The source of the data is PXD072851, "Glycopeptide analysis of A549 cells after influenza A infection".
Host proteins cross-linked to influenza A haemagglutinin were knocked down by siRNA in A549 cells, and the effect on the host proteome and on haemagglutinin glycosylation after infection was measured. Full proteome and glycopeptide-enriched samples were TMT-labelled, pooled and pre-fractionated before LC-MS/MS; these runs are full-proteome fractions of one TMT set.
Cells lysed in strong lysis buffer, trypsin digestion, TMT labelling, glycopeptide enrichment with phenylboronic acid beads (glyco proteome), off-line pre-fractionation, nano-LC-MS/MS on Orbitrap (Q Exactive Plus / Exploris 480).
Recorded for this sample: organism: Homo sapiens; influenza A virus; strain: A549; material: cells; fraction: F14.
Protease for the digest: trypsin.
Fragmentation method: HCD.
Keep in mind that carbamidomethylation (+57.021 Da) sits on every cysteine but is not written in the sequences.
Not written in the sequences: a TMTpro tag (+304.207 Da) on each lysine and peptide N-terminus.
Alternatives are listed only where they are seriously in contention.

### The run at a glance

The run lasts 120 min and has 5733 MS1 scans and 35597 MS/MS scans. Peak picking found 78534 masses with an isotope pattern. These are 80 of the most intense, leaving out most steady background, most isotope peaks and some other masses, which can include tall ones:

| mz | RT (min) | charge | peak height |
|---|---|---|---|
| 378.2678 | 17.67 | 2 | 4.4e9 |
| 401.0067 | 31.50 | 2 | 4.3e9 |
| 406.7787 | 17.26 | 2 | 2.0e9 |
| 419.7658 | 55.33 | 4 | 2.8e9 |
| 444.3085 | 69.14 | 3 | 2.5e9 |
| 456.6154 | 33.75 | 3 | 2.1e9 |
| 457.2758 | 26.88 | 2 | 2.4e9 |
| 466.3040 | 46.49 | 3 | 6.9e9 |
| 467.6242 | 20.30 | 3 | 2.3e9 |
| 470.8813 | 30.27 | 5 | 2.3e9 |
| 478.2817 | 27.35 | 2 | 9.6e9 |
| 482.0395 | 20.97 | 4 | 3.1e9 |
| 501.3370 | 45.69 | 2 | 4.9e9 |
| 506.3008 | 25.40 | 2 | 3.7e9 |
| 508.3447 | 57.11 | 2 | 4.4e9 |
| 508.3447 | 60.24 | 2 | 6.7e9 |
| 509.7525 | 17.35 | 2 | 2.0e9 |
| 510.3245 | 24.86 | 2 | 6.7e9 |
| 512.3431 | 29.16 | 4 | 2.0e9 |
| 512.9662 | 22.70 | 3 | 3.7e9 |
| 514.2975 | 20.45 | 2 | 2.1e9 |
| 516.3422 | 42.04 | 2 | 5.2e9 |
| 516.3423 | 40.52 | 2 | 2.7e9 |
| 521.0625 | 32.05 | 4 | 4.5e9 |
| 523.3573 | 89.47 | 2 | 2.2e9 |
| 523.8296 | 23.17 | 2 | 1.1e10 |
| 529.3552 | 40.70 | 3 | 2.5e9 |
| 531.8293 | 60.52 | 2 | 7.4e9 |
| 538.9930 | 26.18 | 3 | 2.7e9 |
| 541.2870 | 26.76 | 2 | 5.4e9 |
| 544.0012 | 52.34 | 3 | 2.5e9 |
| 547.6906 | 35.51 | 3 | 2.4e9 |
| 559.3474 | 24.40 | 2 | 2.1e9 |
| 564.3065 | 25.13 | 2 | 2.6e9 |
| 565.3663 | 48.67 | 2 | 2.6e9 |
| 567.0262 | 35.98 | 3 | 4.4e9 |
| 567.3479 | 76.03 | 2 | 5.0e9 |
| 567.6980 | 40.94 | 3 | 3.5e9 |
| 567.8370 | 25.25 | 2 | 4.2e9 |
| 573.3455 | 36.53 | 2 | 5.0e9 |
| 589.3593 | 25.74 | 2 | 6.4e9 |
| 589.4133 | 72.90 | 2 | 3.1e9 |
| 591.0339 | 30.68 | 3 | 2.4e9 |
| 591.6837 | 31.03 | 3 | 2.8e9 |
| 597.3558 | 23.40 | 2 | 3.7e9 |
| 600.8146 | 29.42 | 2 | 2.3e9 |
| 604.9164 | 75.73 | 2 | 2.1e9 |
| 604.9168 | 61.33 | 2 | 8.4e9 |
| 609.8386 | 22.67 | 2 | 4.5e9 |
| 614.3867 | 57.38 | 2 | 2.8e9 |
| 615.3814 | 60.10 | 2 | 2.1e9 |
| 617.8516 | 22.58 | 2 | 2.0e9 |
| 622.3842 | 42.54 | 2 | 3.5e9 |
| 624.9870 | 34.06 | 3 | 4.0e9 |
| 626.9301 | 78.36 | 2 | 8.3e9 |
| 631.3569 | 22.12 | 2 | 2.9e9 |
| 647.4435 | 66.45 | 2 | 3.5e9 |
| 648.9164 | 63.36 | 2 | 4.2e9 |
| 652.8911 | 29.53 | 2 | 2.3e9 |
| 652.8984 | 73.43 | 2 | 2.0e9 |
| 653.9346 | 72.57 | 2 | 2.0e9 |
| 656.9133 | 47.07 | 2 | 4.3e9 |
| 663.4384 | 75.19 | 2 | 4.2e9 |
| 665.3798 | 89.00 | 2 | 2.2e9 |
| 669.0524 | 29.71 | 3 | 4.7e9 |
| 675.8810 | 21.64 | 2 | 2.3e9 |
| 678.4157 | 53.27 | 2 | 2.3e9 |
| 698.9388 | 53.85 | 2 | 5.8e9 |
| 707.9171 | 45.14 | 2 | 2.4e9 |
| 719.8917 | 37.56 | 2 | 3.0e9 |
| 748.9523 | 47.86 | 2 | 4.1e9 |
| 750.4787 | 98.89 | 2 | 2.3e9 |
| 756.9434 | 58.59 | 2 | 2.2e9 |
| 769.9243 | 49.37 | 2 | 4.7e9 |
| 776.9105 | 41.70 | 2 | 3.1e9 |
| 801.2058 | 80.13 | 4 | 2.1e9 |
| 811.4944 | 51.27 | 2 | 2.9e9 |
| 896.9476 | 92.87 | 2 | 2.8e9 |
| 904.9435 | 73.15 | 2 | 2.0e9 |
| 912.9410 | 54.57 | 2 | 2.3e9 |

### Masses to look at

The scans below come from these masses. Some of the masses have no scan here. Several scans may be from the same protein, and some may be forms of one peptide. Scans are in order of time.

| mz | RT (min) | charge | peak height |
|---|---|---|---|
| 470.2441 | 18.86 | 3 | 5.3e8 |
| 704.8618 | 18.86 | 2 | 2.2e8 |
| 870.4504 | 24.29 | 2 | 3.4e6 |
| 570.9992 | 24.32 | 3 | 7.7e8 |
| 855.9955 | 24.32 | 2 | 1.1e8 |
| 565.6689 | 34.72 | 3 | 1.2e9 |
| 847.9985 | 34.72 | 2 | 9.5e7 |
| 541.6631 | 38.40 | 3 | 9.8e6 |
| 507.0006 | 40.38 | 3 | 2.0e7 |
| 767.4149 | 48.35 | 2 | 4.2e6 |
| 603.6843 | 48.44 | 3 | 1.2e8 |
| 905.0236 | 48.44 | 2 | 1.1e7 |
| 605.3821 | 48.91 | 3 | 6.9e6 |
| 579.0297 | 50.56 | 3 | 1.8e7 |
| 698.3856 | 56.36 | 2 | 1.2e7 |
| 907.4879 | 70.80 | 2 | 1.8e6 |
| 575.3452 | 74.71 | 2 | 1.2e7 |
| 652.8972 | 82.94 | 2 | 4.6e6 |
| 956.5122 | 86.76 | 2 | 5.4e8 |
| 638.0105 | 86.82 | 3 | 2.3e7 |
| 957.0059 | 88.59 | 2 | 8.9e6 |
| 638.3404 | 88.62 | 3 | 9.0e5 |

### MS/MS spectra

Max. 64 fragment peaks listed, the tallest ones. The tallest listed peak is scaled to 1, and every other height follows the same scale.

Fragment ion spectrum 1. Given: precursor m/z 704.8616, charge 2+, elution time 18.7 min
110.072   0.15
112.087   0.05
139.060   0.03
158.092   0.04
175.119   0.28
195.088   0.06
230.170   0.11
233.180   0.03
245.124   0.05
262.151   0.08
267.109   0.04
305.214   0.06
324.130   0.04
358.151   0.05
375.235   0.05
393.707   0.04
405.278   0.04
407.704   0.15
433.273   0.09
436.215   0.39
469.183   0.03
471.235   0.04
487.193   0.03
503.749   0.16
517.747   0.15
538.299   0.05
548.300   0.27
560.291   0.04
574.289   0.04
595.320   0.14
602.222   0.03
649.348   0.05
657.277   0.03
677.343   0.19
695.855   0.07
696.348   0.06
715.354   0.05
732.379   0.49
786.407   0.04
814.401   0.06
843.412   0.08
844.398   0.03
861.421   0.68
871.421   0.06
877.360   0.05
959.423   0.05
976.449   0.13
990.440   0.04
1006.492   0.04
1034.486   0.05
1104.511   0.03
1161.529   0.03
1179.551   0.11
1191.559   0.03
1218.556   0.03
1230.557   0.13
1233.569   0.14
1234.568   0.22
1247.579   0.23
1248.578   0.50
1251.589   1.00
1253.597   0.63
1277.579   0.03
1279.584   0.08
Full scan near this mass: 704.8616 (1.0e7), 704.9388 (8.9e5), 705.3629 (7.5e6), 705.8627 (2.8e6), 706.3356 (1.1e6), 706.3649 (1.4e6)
Assigned peaks:
y1+ +R: 175.119
y2+ +S: 262.151
y3+ +I: 375.235
y4+ +Y: 538.299
y5+ +G: 595.320
y6+ +H: 732.379
y7+ +E: 861.421
y8+ +D: 976.449
b1+ +Q: 433.273
b2+ +D: 548.300
b3+ +E: 677.343
b4+ +H: 814.401
b4++: 407.704
b5+ +G: 871.421
b5++: 436.215
b6+ +Y: 1034.486
b6++: 517.747
b7++ +I: 574.289
y1-NH3+: 158.092
y2-NH3+: 245.124
y6-NH3+: 715.354
y7-H2O+: 843.412
y7-NH3+: 844.398
y8-NH3+: 959.423
a1+: 405.278
a3+: 649.348
a4+: 786.407
a6+: 1006.492
parent-H2O++: 695.855
parent-NH3++: 696.348
int. HG: 195.088
int. EH: 267.109
int. EHG: 324.130
int. HGY: 358.151
int. HGYI: 471.235
int. EHGY: 487.193
imm H: 110.072
imm R-NH3: 112.087
whole tag: 305.214
Rank 1: QDEHGYISR
Confidence in the match: very strong

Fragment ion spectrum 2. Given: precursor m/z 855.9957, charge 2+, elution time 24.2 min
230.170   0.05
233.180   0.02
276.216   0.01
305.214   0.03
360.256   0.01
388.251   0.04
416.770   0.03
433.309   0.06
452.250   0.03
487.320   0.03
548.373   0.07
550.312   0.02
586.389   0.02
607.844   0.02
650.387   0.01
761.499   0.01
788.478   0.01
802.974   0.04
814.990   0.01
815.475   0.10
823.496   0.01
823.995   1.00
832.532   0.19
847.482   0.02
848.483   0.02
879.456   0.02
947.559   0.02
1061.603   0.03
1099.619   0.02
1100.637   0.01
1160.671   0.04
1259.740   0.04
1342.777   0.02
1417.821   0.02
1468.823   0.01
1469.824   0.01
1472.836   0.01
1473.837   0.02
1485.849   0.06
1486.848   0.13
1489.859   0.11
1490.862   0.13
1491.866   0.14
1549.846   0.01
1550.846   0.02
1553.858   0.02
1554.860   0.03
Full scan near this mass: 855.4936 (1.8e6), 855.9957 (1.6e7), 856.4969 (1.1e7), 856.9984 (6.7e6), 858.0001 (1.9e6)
Assigned peaks:
y2+ +PK: 548.373
y4+ +GR: 761.499
y5+ +A: 832.532
y5++: 416.770
y6+ +D: 947.559
y7+ +N: 1061.603
y8+ +V: 1160.671
y9+ +V: 1259.740
b1+ +M[Oxidation]: 452.250
b3+ +VV: 650.387
b5+ +ND: 879.456
y1-H2O+: 433.309
b2-CH4SO+: 487.320
b3-CH4SO+: 586.389
b8-CH4SO+: 1099.619
parent-CH4SO++: 823.995
parent-NH3++: 847.482
whole tag: 305.214
Rank 1: M[Oxidation]VVNDAGRPK
Confidence in the match: very strong

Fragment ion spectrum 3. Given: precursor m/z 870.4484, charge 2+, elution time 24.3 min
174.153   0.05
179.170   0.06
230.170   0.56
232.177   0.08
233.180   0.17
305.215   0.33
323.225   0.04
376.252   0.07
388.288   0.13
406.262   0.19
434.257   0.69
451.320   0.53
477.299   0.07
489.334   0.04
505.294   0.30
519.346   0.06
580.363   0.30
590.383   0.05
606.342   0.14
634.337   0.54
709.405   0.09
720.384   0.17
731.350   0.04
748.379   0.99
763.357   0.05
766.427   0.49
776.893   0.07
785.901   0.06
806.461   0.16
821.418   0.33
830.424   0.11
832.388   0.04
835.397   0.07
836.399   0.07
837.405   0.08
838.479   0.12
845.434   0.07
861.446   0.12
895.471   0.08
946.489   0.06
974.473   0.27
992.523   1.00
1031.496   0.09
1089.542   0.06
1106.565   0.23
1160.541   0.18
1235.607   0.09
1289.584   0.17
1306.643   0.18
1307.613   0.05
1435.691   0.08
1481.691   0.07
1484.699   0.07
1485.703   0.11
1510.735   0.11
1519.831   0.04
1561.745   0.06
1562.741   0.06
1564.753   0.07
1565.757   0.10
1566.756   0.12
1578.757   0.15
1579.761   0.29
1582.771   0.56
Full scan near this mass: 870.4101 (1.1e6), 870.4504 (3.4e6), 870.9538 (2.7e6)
Assigned peaks:
y1+ +K: 451.320
y2+ +E: 580.363
y3+ +E: 709.405
y4+ +G: 766.427
y5+ +E: 895.471
y6+ +P: 992.523
y7+ +N: 1106.565
y8+ +E: 1235.607
y9+ +A: 1306.643
b1+ +E: 434.257
b2+ +A: 505.294
b3+ +E: 634.337
b4+ +N: 748.379
b5+ +P: 845.434
b6+ +E: 974.473
b7+ +G: 1031.496
b8+ +E: 1160.541
b9+ +E: 1289.584
y7-NH3+: 1089.542
b4-NH3+: 731.350
a1+: 406.262
a2+: 477.299
a3+: 606.342
a4+: 720.384
parent-H2O++: 861.446
whole tag: 305.215
Rank 1: EAENPEGEEK
Confidence in the match: very strong

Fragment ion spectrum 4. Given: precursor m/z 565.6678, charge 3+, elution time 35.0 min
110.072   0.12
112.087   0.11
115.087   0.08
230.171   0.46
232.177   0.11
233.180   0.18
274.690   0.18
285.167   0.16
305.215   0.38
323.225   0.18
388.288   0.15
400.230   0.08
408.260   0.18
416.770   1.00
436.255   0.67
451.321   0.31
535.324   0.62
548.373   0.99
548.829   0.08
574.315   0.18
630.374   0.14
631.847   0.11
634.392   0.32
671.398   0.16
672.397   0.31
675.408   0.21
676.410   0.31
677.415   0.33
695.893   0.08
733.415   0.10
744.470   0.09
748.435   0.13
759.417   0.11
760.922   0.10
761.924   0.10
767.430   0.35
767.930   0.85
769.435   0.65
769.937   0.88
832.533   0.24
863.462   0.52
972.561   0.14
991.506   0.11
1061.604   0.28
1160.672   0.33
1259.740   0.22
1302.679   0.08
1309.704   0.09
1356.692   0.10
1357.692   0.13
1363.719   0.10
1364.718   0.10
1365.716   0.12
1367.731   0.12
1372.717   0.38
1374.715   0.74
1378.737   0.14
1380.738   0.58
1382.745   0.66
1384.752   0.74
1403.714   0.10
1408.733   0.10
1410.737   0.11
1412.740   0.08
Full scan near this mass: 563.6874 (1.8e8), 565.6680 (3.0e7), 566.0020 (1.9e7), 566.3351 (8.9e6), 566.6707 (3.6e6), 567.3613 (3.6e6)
Compared with scan 2, the neutral mass is about 16.00 Da lighter. The peaks in common include scan 2's y2+, y5+, y5++, y7+, y8+ and y9+. Moved by the same mass: scan 2's b1+ to 436.255, b3+ to 634.392, b5+ to 863.462.
Assigned peaks:
y1+ +K: 451.321
y2+ +P: 548.373
y2++: 274.690
y5+ +AGR: 832.533
y5++: 416.770
y7+ +ND: 1061.604
y8+ +V: 1160.672
y9+ +V: 1259.740
y9++: 630.374
b1+ +M: 436.255
b2+ +V: 535.324
b3+ +V: 634.392
b4+ +N: 748.435
b5+ +D: 863.462
b8++ +AGR: 574.315
y4-NH3+: 744.470
a1+: 408.260
int. AGR: 285.167
imm R-NH3: 112.087
whole tag: 305.215
Rank 1: MVVNDAGRPK
Confidence in the match: very strong

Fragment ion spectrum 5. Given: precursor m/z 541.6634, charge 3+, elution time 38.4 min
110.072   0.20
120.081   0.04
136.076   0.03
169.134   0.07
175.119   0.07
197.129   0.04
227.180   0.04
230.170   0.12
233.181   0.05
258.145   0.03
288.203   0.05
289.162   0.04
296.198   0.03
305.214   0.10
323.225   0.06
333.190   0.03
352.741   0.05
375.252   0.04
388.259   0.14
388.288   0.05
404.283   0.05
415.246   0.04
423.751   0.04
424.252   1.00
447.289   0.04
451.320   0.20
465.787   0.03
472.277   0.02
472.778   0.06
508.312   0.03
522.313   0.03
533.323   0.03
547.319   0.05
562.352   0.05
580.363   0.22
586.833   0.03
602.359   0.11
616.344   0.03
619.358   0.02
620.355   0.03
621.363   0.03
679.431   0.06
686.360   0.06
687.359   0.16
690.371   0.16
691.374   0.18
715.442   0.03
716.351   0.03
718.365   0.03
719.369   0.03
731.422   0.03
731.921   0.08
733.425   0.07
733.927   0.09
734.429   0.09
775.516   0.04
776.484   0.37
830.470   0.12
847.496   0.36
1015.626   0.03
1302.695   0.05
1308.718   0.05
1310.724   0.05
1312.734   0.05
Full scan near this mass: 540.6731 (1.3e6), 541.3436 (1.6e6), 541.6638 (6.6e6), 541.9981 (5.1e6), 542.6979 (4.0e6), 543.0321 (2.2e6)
Assigned peaks:
y1+ +K: 451.320
y2+ +E: 580.363
y3+ +V: 679.431
y4+ +P: 776.484
b5+: 847.496
b5++: 424.252
b6++ +P: 472.778
b7++ +V: 522.313
b8++ +E: 586.833
y2-H2O+: 562.352
b3-NH3+: 602.359
b4-NH3+: 715.442
b5-NH3+: 830.470
b5-H2O++: 415.246
int. PV-CO: 169.134
int. PV: 197.129
whole tag: 305.214
Rank 1: RGTLDPVEK
Confidence in the match: very strong

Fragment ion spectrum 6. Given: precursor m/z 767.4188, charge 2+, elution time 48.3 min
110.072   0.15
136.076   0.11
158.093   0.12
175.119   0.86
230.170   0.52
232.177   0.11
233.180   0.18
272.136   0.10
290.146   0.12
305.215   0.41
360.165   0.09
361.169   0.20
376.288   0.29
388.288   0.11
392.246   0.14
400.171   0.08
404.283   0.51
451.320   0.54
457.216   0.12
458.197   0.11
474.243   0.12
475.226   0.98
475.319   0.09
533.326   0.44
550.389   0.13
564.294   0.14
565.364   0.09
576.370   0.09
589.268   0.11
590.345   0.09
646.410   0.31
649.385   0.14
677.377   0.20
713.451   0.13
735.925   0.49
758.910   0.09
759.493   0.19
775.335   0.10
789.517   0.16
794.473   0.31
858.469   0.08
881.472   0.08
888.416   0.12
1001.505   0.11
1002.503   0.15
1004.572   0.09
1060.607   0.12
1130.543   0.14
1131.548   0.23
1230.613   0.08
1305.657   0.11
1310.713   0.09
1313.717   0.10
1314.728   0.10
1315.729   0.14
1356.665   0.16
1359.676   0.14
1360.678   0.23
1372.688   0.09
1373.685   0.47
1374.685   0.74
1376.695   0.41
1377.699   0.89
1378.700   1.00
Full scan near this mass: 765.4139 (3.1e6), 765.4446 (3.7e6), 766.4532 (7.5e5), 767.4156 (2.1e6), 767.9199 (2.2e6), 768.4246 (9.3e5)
Assigned peaks:
y1+ +R: 175.119
y2+ +N[Deamidated]: 290.146
y4+ +QG: 475.226
y7+ +AND: 775.335
y8+ +I: 888.416
y9+ +I: 1001.505
y10+ +E: 1130.543
b1+ +V: 404.283
b2+ +E: 533.326
b3+ +I: 646.410
b4+ +I: 759.493
y1-NH3+: 158.093
y2-H2O+: 272.136
y4-H2O+: 457.216
y4-NH3+: 458.197
a1+: 376.288
whole tag: 305.215
Rank 1: VEIIANDQGN[Deamidated]R
Confidence in the match: weak
Other candidates: VEILANDQGN[Deamidated]R - very weak; VEIIAN[Deamidated]DQGNR - very weak

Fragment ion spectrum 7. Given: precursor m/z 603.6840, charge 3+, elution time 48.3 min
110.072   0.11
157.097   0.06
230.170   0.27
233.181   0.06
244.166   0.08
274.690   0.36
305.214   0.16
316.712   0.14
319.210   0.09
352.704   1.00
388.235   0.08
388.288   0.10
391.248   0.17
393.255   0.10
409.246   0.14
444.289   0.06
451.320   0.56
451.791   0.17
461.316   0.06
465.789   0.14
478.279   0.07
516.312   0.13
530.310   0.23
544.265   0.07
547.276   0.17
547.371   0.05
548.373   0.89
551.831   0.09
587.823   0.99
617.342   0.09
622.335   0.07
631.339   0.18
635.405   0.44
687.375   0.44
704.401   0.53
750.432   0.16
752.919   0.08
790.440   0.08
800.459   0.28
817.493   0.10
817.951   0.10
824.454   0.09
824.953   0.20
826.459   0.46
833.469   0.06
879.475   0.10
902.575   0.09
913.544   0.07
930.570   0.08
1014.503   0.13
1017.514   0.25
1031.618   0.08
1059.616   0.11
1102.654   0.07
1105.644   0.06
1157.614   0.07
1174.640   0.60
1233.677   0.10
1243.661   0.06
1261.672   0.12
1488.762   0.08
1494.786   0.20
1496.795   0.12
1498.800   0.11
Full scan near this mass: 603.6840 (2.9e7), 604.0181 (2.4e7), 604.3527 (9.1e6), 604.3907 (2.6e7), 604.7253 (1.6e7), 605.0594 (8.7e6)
Assigned peaks:
y1+ +K: 451.320
y2+ +P: 548.373
y2++: 274.690
y3+ +S: 635.405
y4+ +D: 750.432
y5+ +E: 879.475
y7+ +LL: 1105.644
b1+ +R: 461.316
b4+ +AGD: 704.401
b4++: 352.704
b5+ +L: 817.493
b5++: 409.246
b6+ +L: 930.570
b6++: 465.789
b7+ +E: 1059.616
b7++: 530.310
b8+ +D: 1174.640
b8++: 587.823
b9+ +S: 1261.672
b9++: 631.339
b4-NH3+: 687.375
b5-NH3+: 800.459
b6-NH3+: 913.544
b8-NH3+: 1157.614
b9-H2O+: 1243.661
b9-H2O++: 622.335
a6+: 902.575
a7+: 1031.618
a9+: 1233.677
whole tag: 305.214
Rank 1: RAGDLLEDSPK
Confidence in the match: very strong

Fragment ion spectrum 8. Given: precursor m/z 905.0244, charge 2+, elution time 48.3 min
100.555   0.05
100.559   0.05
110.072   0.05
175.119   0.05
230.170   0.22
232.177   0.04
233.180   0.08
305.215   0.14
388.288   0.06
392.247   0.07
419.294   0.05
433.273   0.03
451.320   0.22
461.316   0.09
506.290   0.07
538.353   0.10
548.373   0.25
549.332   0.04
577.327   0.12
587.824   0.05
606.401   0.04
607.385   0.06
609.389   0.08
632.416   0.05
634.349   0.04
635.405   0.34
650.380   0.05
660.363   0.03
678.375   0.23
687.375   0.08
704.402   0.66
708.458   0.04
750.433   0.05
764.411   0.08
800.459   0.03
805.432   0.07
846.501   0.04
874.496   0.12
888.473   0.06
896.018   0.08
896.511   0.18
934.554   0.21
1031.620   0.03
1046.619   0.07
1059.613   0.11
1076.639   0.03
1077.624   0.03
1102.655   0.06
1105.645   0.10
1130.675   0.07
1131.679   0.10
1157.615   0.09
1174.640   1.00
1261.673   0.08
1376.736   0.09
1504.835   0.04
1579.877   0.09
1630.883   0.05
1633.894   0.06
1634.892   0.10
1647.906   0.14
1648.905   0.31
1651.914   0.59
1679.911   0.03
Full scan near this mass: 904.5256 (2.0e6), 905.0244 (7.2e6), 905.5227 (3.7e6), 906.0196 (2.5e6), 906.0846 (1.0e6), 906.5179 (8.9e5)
The same neutral mass as scan 7, at another charge and at about the same time. Recurring here: scan 7's b8+, b8++, b9+, y1+, y2+, y3+, y4+ and y7+.
Assigned peaks:
y1+ +K: 451.320
y2+ +P: 548.373
y3+ +S: 635.405
y4+ +D: 750.433
y7+ +LLE: 1105.645
b1+ +R: 461.316
b4+ +AGD: 704.402
b7+ +LLE: 1059.613
b8+ +D: 1174.640
b8++: 587.824
b9+ +S: 1261.673
b4-NH3+: 687.375
b5-NH3+: 800.459
b8-NH3+: 1157.615
a7+: 1031.620
parent-H2O++: 896.018
parent-NH3++: 896.511
whole tag: 305.215
Rank 1: RAGDLLEDSPK
Confidence in the match: very strong

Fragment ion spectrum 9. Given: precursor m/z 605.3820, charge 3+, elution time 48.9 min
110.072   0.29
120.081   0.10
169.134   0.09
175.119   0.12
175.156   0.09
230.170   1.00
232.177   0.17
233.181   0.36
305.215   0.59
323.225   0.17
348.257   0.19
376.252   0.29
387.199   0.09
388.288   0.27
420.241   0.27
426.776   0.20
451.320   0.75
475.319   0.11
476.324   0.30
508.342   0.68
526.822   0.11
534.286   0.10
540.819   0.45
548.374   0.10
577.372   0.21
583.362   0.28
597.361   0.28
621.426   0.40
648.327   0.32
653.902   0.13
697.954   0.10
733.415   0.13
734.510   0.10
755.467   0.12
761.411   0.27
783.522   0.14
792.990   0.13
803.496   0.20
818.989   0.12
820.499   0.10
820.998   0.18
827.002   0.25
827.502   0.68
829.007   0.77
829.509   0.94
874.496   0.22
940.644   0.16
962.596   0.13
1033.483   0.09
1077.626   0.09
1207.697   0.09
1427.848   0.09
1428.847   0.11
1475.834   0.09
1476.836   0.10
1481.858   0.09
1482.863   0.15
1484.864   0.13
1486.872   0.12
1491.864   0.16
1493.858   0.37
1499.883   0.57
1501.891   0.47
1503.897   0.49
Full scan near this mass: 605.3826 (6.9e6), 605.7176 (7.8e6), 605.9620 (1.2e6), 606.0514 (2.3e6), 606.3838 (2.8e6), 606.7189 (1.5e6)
Assigned peaks:
y1+ +K: 451.320
y2+ +G: 508.342
y3+ +L: 621.426
y4+ +L: 734.510
y6+ +NN: 962.596
y7+ +D: 1077.626
b2++ +KD: 426.776
b4++ +NN: 540.819
b5++ +L: 597.361
b6++ +L: 653.902
whole tag: 305.215
Rank 1: KDNNLLGK
Confidence in the match: very strong

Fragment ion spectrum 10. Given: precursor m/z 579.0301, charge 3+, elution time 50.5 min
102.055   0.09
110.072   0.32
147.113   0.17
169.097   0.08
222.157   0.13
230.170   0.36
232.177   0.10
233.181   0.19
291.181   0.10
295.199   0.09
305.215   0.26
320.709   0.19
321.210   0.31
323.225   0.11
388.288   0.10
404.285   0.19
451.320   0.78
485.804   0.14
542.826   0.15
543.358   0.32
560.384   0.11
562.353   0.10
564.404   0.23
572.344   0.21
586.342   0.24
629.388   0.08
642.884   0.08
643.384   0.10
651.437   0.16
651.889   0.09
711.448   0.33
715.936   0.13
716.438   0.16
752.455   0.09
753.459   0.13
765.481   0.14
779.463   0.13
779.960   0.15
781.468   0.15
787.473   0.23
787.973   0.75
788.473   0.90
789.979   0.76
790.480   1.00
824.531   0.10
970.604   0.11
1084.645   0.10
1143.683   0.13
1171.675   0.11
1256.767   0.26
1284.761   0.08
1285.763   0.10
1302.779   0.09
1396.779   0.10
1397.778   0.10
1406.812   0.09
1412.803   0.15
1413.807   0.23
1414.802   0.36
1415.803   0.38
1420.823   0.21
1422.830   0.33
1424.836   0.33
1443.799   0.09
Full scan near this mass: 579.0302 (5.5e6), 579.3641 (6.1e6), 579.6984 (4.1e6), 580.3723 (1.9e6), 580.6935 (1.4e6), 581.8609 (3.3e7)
Assigned peaks:
y1+ +K: 451.320
y2+ +L: 564.404
y3+ +S: 651.437
y4+ +N: 765.481
b1+ +V: 404.285
b2+ +R: 560.384
b6+: 970.604
b6++: 485.804
b7+ +N: 1084.645
b7++: 542.826
b8+ +S: 1171.675
b8++: 586.342
b9+ +L: 1284.761
b9++: 642.884
b2-NH3+: 543.358
b3-NH3++: 320.709
b4-NH3+: 711.448
b5-NH3+: 824.531
a8+: 1143.683
a9+: 1256.767
imm E: 102.055
whole tag: 305.215
b9++ iso1: 643.384
b9+ iso1: 1285.763
Rank 1: VRPALENSLK
Confidence in the match: very strong

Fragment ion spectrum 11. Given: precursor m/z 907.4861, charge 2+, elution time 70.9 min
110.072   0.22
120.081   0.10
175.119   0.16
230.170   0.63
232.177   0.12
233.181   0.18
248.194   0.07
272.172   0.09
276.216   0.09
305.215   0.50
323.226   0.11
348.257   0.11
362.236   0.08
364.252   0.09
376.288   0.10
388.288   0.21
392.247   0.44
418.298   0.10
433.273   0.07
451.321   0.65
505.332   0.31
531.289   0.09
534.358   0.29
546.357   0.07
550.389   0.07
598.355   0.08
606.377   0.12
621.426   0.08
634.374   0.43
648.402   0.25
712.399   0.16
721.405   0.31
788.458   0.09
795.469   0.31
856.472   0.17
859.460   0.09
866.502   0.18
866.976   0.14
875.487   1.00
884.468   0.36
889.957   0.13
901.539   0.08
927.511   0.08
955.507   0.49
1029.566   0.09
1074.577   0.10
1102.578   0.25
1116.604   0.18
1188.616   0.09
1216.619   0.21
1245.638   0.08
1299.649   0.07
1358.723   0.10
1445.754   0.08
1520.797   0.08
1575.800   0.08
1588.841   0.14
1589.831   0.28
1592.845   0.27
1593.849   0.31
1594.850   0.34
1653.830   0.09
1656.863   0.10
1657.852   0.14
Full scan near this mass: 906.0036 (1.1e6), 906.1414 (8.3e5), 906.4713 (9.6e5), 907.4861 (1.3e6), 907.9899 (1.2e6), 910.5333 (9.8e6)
Assigned peaks:
y1+ +K: 451.321
y2+ +M[Oxidation]: 598.355
y3+ +N: 712.399
y4+ +F: 859.460
b1+ +S: 392.247
b2+ +L: 505.332
b3+ +E: 634.374
b4+ +S: 721.405
b5+ +Y: 884.468
b6+ +A: 955.507
b7+ +F: 1102.578
b8+ +N: 1216.619
y2-CH4SO+: 534.358
y3-CH4SO+: 648.402
y4-CH4SO+: 795.469
y5-CH4SO+: 866.502
y6-CH4SO+: 1029.566
y7-CH4SO+: 1116.604
y8-CH4SO+: 1245.638
y9-CH4SO+: 1358.723
b9-CH4SO+: 1299.649
a1+: 364.252
a3+: 606.377
a5+: 856.472
a6+: 927.511
a7+: 1074.577
a8+: 1188.616
parent-CH4SO++: 875.487
imm F: 120.081
whole tag: 305.215
Rank 1: SLESYAFNM[Oxidation]K
Confidence in the match: very strong

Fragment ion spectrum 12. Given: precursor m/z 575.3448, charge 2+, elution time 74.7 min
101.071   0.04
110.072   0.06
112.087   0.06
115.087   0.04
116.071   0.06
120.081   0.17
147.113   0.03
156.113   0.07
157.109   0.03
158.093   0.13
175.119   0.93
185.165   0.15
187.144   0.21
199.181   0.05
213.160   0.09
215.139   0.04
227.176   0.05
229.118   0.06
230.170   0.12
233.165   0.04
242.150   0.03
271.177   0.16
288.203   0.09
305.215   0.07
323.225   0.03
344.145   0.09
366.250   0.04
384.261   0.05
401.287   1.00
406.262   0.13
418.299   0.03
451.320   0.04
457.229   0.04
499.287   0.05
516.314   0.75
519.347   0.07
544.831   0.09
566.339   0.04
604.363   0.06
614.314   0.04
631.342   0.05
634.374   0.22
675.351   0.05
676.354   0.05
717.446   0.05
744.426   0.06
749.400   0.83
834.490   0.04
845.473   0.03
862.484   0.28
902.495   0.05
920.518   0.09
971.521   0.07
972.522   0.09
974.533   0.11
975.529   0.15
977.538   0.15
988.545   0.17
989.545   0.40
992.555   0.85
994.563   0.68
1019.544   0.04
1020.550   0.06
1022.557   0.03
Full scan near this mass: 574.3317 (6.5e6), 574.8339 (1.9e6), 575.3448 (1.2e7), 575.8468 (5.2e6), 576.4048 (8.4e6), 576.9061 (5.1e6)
Assigned peaks:
y1+ +R: 175.119
y2+ +L: 288.203
y3+ +L: 401.287
y4+ +D: 516.314
y5+ +D: 631.342
y6+ +I: 744.426
b1+ +T: 406.262
b2+ +I: 519.347
b3+ +D: 634.374
b4+ +D: 749.400
b5+ +L: 862.484
y1-H2O+: 157.109
y1-NH3+: 158.093
y2-NH3+: 271.177
y3-NH3+: 384.261
y4-NH3+: 499.287
y5-NH3+: 614.314
a5+: 834.490
parent-H2O++: 566.339
int. LL-CO: 199.181
int. LL: 227.176
int. ID: 229.118
int. IDD: 344.145
int. IDDL: 457.229
imm R-NH3: 112.087
whole tag: 305.215
Rank 1: TIDDLLR
Confidence in the match: very strong

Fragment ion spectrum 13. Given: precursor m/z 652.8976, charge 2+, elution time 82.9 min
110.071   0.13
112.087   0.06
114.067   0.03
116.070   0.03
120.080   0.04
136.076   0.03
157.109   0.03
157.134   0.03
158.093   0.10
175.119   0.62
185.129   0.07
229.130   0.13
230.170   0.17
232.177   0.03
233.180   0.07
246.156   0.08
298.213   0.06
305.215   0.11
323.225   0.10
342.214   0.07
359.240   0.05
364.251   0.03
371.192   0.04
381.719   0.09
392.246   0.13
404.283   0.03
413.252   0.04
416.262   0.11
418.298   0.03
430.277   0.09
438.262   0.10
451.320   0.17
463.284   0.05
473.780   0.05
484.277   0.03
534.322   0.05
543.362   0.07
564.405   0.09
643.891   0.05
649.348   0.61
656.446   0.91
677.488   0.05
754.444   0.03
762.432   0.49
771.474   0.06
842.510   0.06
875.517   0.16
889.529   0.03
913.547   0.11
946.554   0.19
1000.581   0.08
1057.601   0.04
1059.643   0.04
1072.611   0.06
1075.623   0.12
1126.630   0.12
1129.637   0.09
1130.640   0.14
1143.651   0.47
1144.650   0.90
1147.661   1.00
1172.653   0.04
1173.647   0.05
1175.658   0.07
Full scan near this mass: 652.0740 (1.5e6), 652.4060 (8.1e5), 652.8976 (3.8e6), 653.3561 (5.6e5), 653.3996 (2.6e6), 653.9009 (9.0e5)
Assigned peaks:
y1+ +R: 175.119
y2+ +A: 246.156
y3+ +L: 359.240
y4+ +A: 430.277
y5+ +I: 543.362
y6+ +I: 656.446
y7+ +D: 771.474
y8+ +A: 842.510
y9+ +A: 913.547
b1+ +S: 392.246
b2+ +A: 463.284
b3+ +A: 534.322
b4+ +D: 649.348
b5+ +I: 762.432
b6+ +I: 875.517
b7+ +A: 946.554
b8+ +L: 1059.643
y1-H2O+: 157.109
y1-NH3+: 158.093
y2-NH3+: 229.130
y3-NH3+: 342.214
y4-NH3+: 413.252
y7-NH3+: 754.444
a1+: 364.251
parent-H2O++: 643.891
int. IA-CO: 157.134
int. IA: 185.129
int. IIA: 298.213
int. AADI: 371.192
imm R-NH3: 112.087
whole tag: 305.215
Rank 1: SAADIIALAR
Confidence in the match: very strong

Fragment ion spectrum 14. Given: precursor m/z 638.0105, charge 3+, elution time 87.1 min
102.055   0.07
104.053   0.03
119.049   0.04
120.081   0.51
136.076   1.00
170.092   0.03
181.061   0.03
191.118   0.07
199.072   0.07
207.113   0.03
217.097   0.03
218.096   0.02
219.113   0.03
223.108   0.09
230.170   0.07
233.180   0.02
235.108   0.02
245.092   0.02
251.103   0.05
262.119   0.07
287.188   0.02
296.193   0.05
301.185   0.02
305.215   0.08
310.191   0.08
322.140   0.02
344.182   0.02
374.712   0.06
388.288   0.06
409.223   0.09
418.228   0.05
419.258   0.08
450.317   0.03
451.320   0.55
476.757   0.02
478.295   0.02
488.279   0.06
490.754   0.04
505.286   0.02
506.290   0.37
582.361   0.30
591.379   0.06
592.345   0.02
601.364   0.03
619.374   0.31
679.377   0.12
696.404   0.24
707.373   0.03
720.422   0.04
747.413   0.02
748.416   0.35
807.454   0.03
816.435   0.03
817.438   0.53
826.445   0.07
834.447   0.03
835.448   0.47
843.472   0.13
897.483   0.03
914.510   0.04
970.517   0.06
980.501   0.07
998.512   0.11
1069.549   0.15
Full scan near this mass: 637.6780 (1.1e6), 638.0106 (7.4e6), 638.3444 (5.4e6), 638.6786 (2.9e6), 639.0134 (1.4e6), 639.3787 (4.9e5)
Assigned peaks:
y1+ +K: 451.320
y2+ +M: 582.361
y3+ +N: 696.404
y4+ +F: 843.472
y5+ +A: 914.510
b1+ +N: 419.258
b2+ +S: 506.290
b3+ +L: 619.374
b4+ +E: 748.416
b5+ +S: 835.448
b6+ +Y: 998.512
b7+ +A: 1069.549
y3-NH3+: 679.377
y4-NH3+: 826.445
y5-NH3+: 897.483
b2-H2O+: 488.279
b3-H2O+: 601.364
b5-H2O+: 817.438
b6-H2O+: 980.501
a2+: 478.295
a3+: 591.379
a4+: 720.422
a5+: 807.454
a6+: 970.517
int. AF-CO: 191.118
int. YA-CO: 207.113
int. AF: 219.113
int. SY-CO: 223.108
int. YA: 235.108
int. SY: 251.103
int. FN: 262.119
int. SYA: 322.140
imm E: 102.055
imm M: 104.053
imm F: 120.081
imm Y: 136.076
whole tag: 305.215
Rank 1: NSLESYAFNMK
Confidence in the match: very strong

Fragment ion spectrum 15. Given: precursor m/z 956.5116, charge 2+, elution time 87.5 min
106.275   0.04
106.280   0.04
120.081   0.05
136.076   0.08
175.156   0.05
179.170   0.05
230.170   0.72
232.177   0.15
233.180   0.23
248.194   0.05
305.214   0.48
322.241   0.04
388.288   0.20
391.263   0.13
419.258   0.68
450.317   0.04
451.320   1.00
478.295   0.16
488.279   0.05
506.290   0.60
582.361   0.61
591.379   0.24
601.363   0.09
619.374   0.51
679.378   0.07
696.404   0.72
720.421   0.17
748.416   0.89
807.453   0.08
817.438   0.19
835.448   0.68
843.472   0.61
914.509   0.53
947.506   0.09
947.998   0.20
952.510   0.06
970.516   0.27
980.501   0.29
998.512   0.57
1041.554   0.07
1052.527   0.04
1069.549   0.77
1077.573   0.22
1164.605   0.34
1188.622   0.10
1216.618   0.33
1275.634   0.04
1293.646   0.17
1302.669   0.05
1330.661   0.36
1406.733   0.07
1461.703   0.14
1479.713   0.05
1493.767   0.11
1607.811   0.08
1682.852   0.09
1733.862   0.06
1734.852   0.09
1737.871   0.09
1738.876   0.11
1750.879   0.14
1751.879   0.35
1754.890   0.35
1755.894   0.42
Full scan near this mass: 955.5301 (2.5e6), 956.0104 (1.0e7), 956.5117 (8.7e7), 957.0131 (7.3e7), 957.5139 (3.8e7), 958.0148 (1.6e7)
The same neutral mass as scan 14, in a different charge state and at about the same time. Recurring here: that scan's b5+, b6+, b7+, y1+, y2+, y3+, y4+ and y5+.
Assigned peaks:
y1+ +K: 451.320
y2+ +M: 582.361
y3+ +N: 696.404
y4+ +F: 843.472
y5+ +A: 914.509
y6+ +Y: 1077.573
y7+ +S: 1164.605
y8+ +E: 1293.646
y9+ +L: 1406.733
y10+ +S: 1493.767
b1+ +N: 419.258
b2+ +S: 506.290
b3+ +L: 619.374
b4+ +E: 748.416
b5+ +S: 835.448
b6+ +Y: 998.512
b7+ +A: 1069.549
b8+ +F: 1216.618
b9+ +N: 1330.661
b10+ +M: 1461.703
y3-NH3+: 679.378
y8-H2O+: 1275.634
b2-H2O+: 488.279
b3-H2O+: 601.363
b5-H2O+: 817.438
b6-H2O+: 980.501
b7-NH3+: 1052.527
a1+: 391.263
a2+: 478.295
a3+: 591.379
a4+: 720.421
a5+: 807.453
a6+: 970.516
a7+: 1041.554
a8+: 1188.622
a9+: 1302.669
parent-H2O++: 947.506
parent-NH3++: 947.998
imm F: 120.081
imm Y: 136.076
whole tag: 305.214
Rank 1: NSLESYAFNMK
Confidence in the match: very strong

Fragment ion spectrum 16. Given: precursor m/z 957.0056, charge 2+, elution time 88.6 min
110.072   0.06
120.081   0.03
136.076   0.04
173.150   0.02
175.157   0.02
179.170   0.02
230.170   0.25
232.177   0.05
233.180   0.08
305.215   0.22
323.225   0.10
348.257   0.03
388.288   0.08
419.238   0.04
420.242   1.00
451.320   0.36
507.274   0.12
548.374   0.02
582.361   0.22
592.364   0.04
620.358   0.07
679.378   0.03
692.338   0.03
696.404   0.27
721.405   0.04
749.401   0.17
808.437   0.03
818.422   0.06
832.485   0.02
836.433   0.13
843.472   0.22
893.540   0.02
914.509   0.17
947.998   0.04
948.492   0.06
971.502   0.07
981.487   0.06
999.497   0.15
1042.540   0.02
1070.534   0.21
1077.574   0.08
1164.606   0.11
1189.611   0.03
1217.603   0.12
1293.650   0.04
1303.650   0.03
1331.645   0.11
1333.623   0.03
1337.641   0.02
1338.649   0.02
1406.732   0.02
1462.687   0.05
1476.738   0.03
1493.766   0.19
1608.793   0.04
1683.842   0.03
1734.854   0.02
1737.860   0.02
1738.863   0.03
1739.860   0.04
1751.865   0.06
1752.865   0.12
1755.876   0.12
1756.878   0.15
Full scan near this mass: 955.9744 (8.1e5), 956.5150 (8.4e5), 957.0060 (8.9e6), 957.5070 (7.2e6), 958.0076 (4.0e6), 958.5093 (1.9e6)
Compared with scan 14, this peptide measures about 0.99 Da heavier. Shared peaks include scan 14's y1+, y2+, y3+, y4+ and y5+. Shifted by that mass: scan 14's b1+ to 420.242, b2+ to 507.274, b3+ to 620.358, b4+ to 749.401, b5+ to 836.433.
Assigned peaks:
y1+ +K: 451.320
y2+ +M: 582.361
y3+ +N: 696.404
y4+ +F: 843.472
y5+ +A: 914.509
y6+ +Y: 1077.574
y7+ +S: 1164.606
y8+ +E: 1293.650
y9+ +L: 1406.732
y10+ +S: 1493.766
b1+ +N[Deamidated]: 420.242
b2+ +S: 507.274
b3+ +L: 620.358
b4+ +E: 749.401
b5+ +S: 836.433
b6+ +Y: 999.497
b7+ +A: 1070.534
b8+ +F: 1217.603
b9+ +N: 1331.645
b10+ +M: 1462.687
y3-NH3+: 679.378
y10-NH3+: 1476.738
b5-H2O+: 818.422
b6-H2O+: 981.487
a3+: 592.364
a4+: 721.405
a5+: 808.437
a6+: 971.502
a7+: 1042.540
a8+: 1189.611
a9+: 1303.650
parent-H2O++: 947.998
parent-NH3++: 948.492
imm F: 120.081
imm Y: 136.076
whole tag: 305.215
Rank 1: N[Deamidated]SLESYAFNMK
Confidence in the match: very strong

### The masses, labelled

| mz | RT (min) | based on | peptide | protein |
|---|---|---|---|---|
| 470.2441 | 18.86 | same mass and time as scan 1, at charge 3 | QDEHGYISR | HSPB1 |
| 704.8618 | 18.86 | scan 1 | QDEHGYISR | HSPB1 |
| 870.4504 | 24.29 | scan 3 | EAENPEGEEK | HDGF |
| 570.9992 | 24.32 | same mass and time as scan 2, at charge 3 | M[Oxidation]VVNDAGRPK | HSPA8 |
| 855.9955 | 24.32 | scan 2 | M[Oxidation]VVNDAGRPK | HSPA8 |
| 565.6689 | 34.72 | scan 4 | MVVNDAGRPK | HSPA8 |
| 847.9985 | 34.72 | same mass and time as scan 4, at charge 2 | MVVNDAGRPK | HSPA8 |
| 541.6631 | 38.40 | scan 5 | RGTLDPVEK | HSPA8 |
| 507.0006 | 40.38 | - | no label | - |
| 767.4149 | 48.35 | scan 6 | VEIIANDQGN[Deamidated]R (site uncertain) | HSPA8 (or a close relative) |
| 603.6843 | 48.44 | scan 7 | RAGDLLEDSPK | HDGF |
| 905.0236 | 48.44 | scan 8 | RAGDLLEDSPK | HDGF |
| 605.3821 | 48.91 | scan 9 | KDNNLLGK | HSPA8 (or a close relative) |
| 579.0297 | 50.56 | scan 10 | VRPALENSLK | AKR1C3 |
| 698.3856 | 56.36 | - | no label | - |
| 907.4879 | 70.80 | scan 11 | SLESYAFNM[Oxidation]K | HSPA8 |
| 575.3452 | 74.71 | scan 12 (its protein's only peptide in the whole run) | TIDDLLR | RAD18 (rests on one peptide) |
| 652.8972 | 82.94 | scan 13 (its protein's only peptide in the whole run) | SAADIIALAR | CRMP1 (rests on one peptide) |
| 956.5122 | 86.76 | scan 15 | NSLESYAFNMK | HSPA8 |
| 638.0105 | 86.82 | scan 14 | NSLESYAFNMK | HSPA8 |
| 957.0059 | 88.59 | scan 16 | N[Deamidated]SLESYAFNMK | HSPA8 |
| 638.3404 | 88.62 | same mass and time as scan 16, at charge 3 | N[Deamidated]SLESYAFNMK | HSPA8 |

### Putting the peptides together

- Scans 2, 4, 5, 6, 9, 11, 14, 15 and 16: 6 peptides of Heat shock cognate 71 kDa protein (HSPA8, P11142). These scans cover residues 26-36, 93-102, 311-319, 451-458 and 540-550 of its 646 residues. 2 of the peptides could also come from a close relative.
- Scans 3, 7 and 8: 2 peptides of Hepatoma-derived growth factor (HDGF, P51858). These scans cover residues 157-167 and 171-180 of its 240 residues.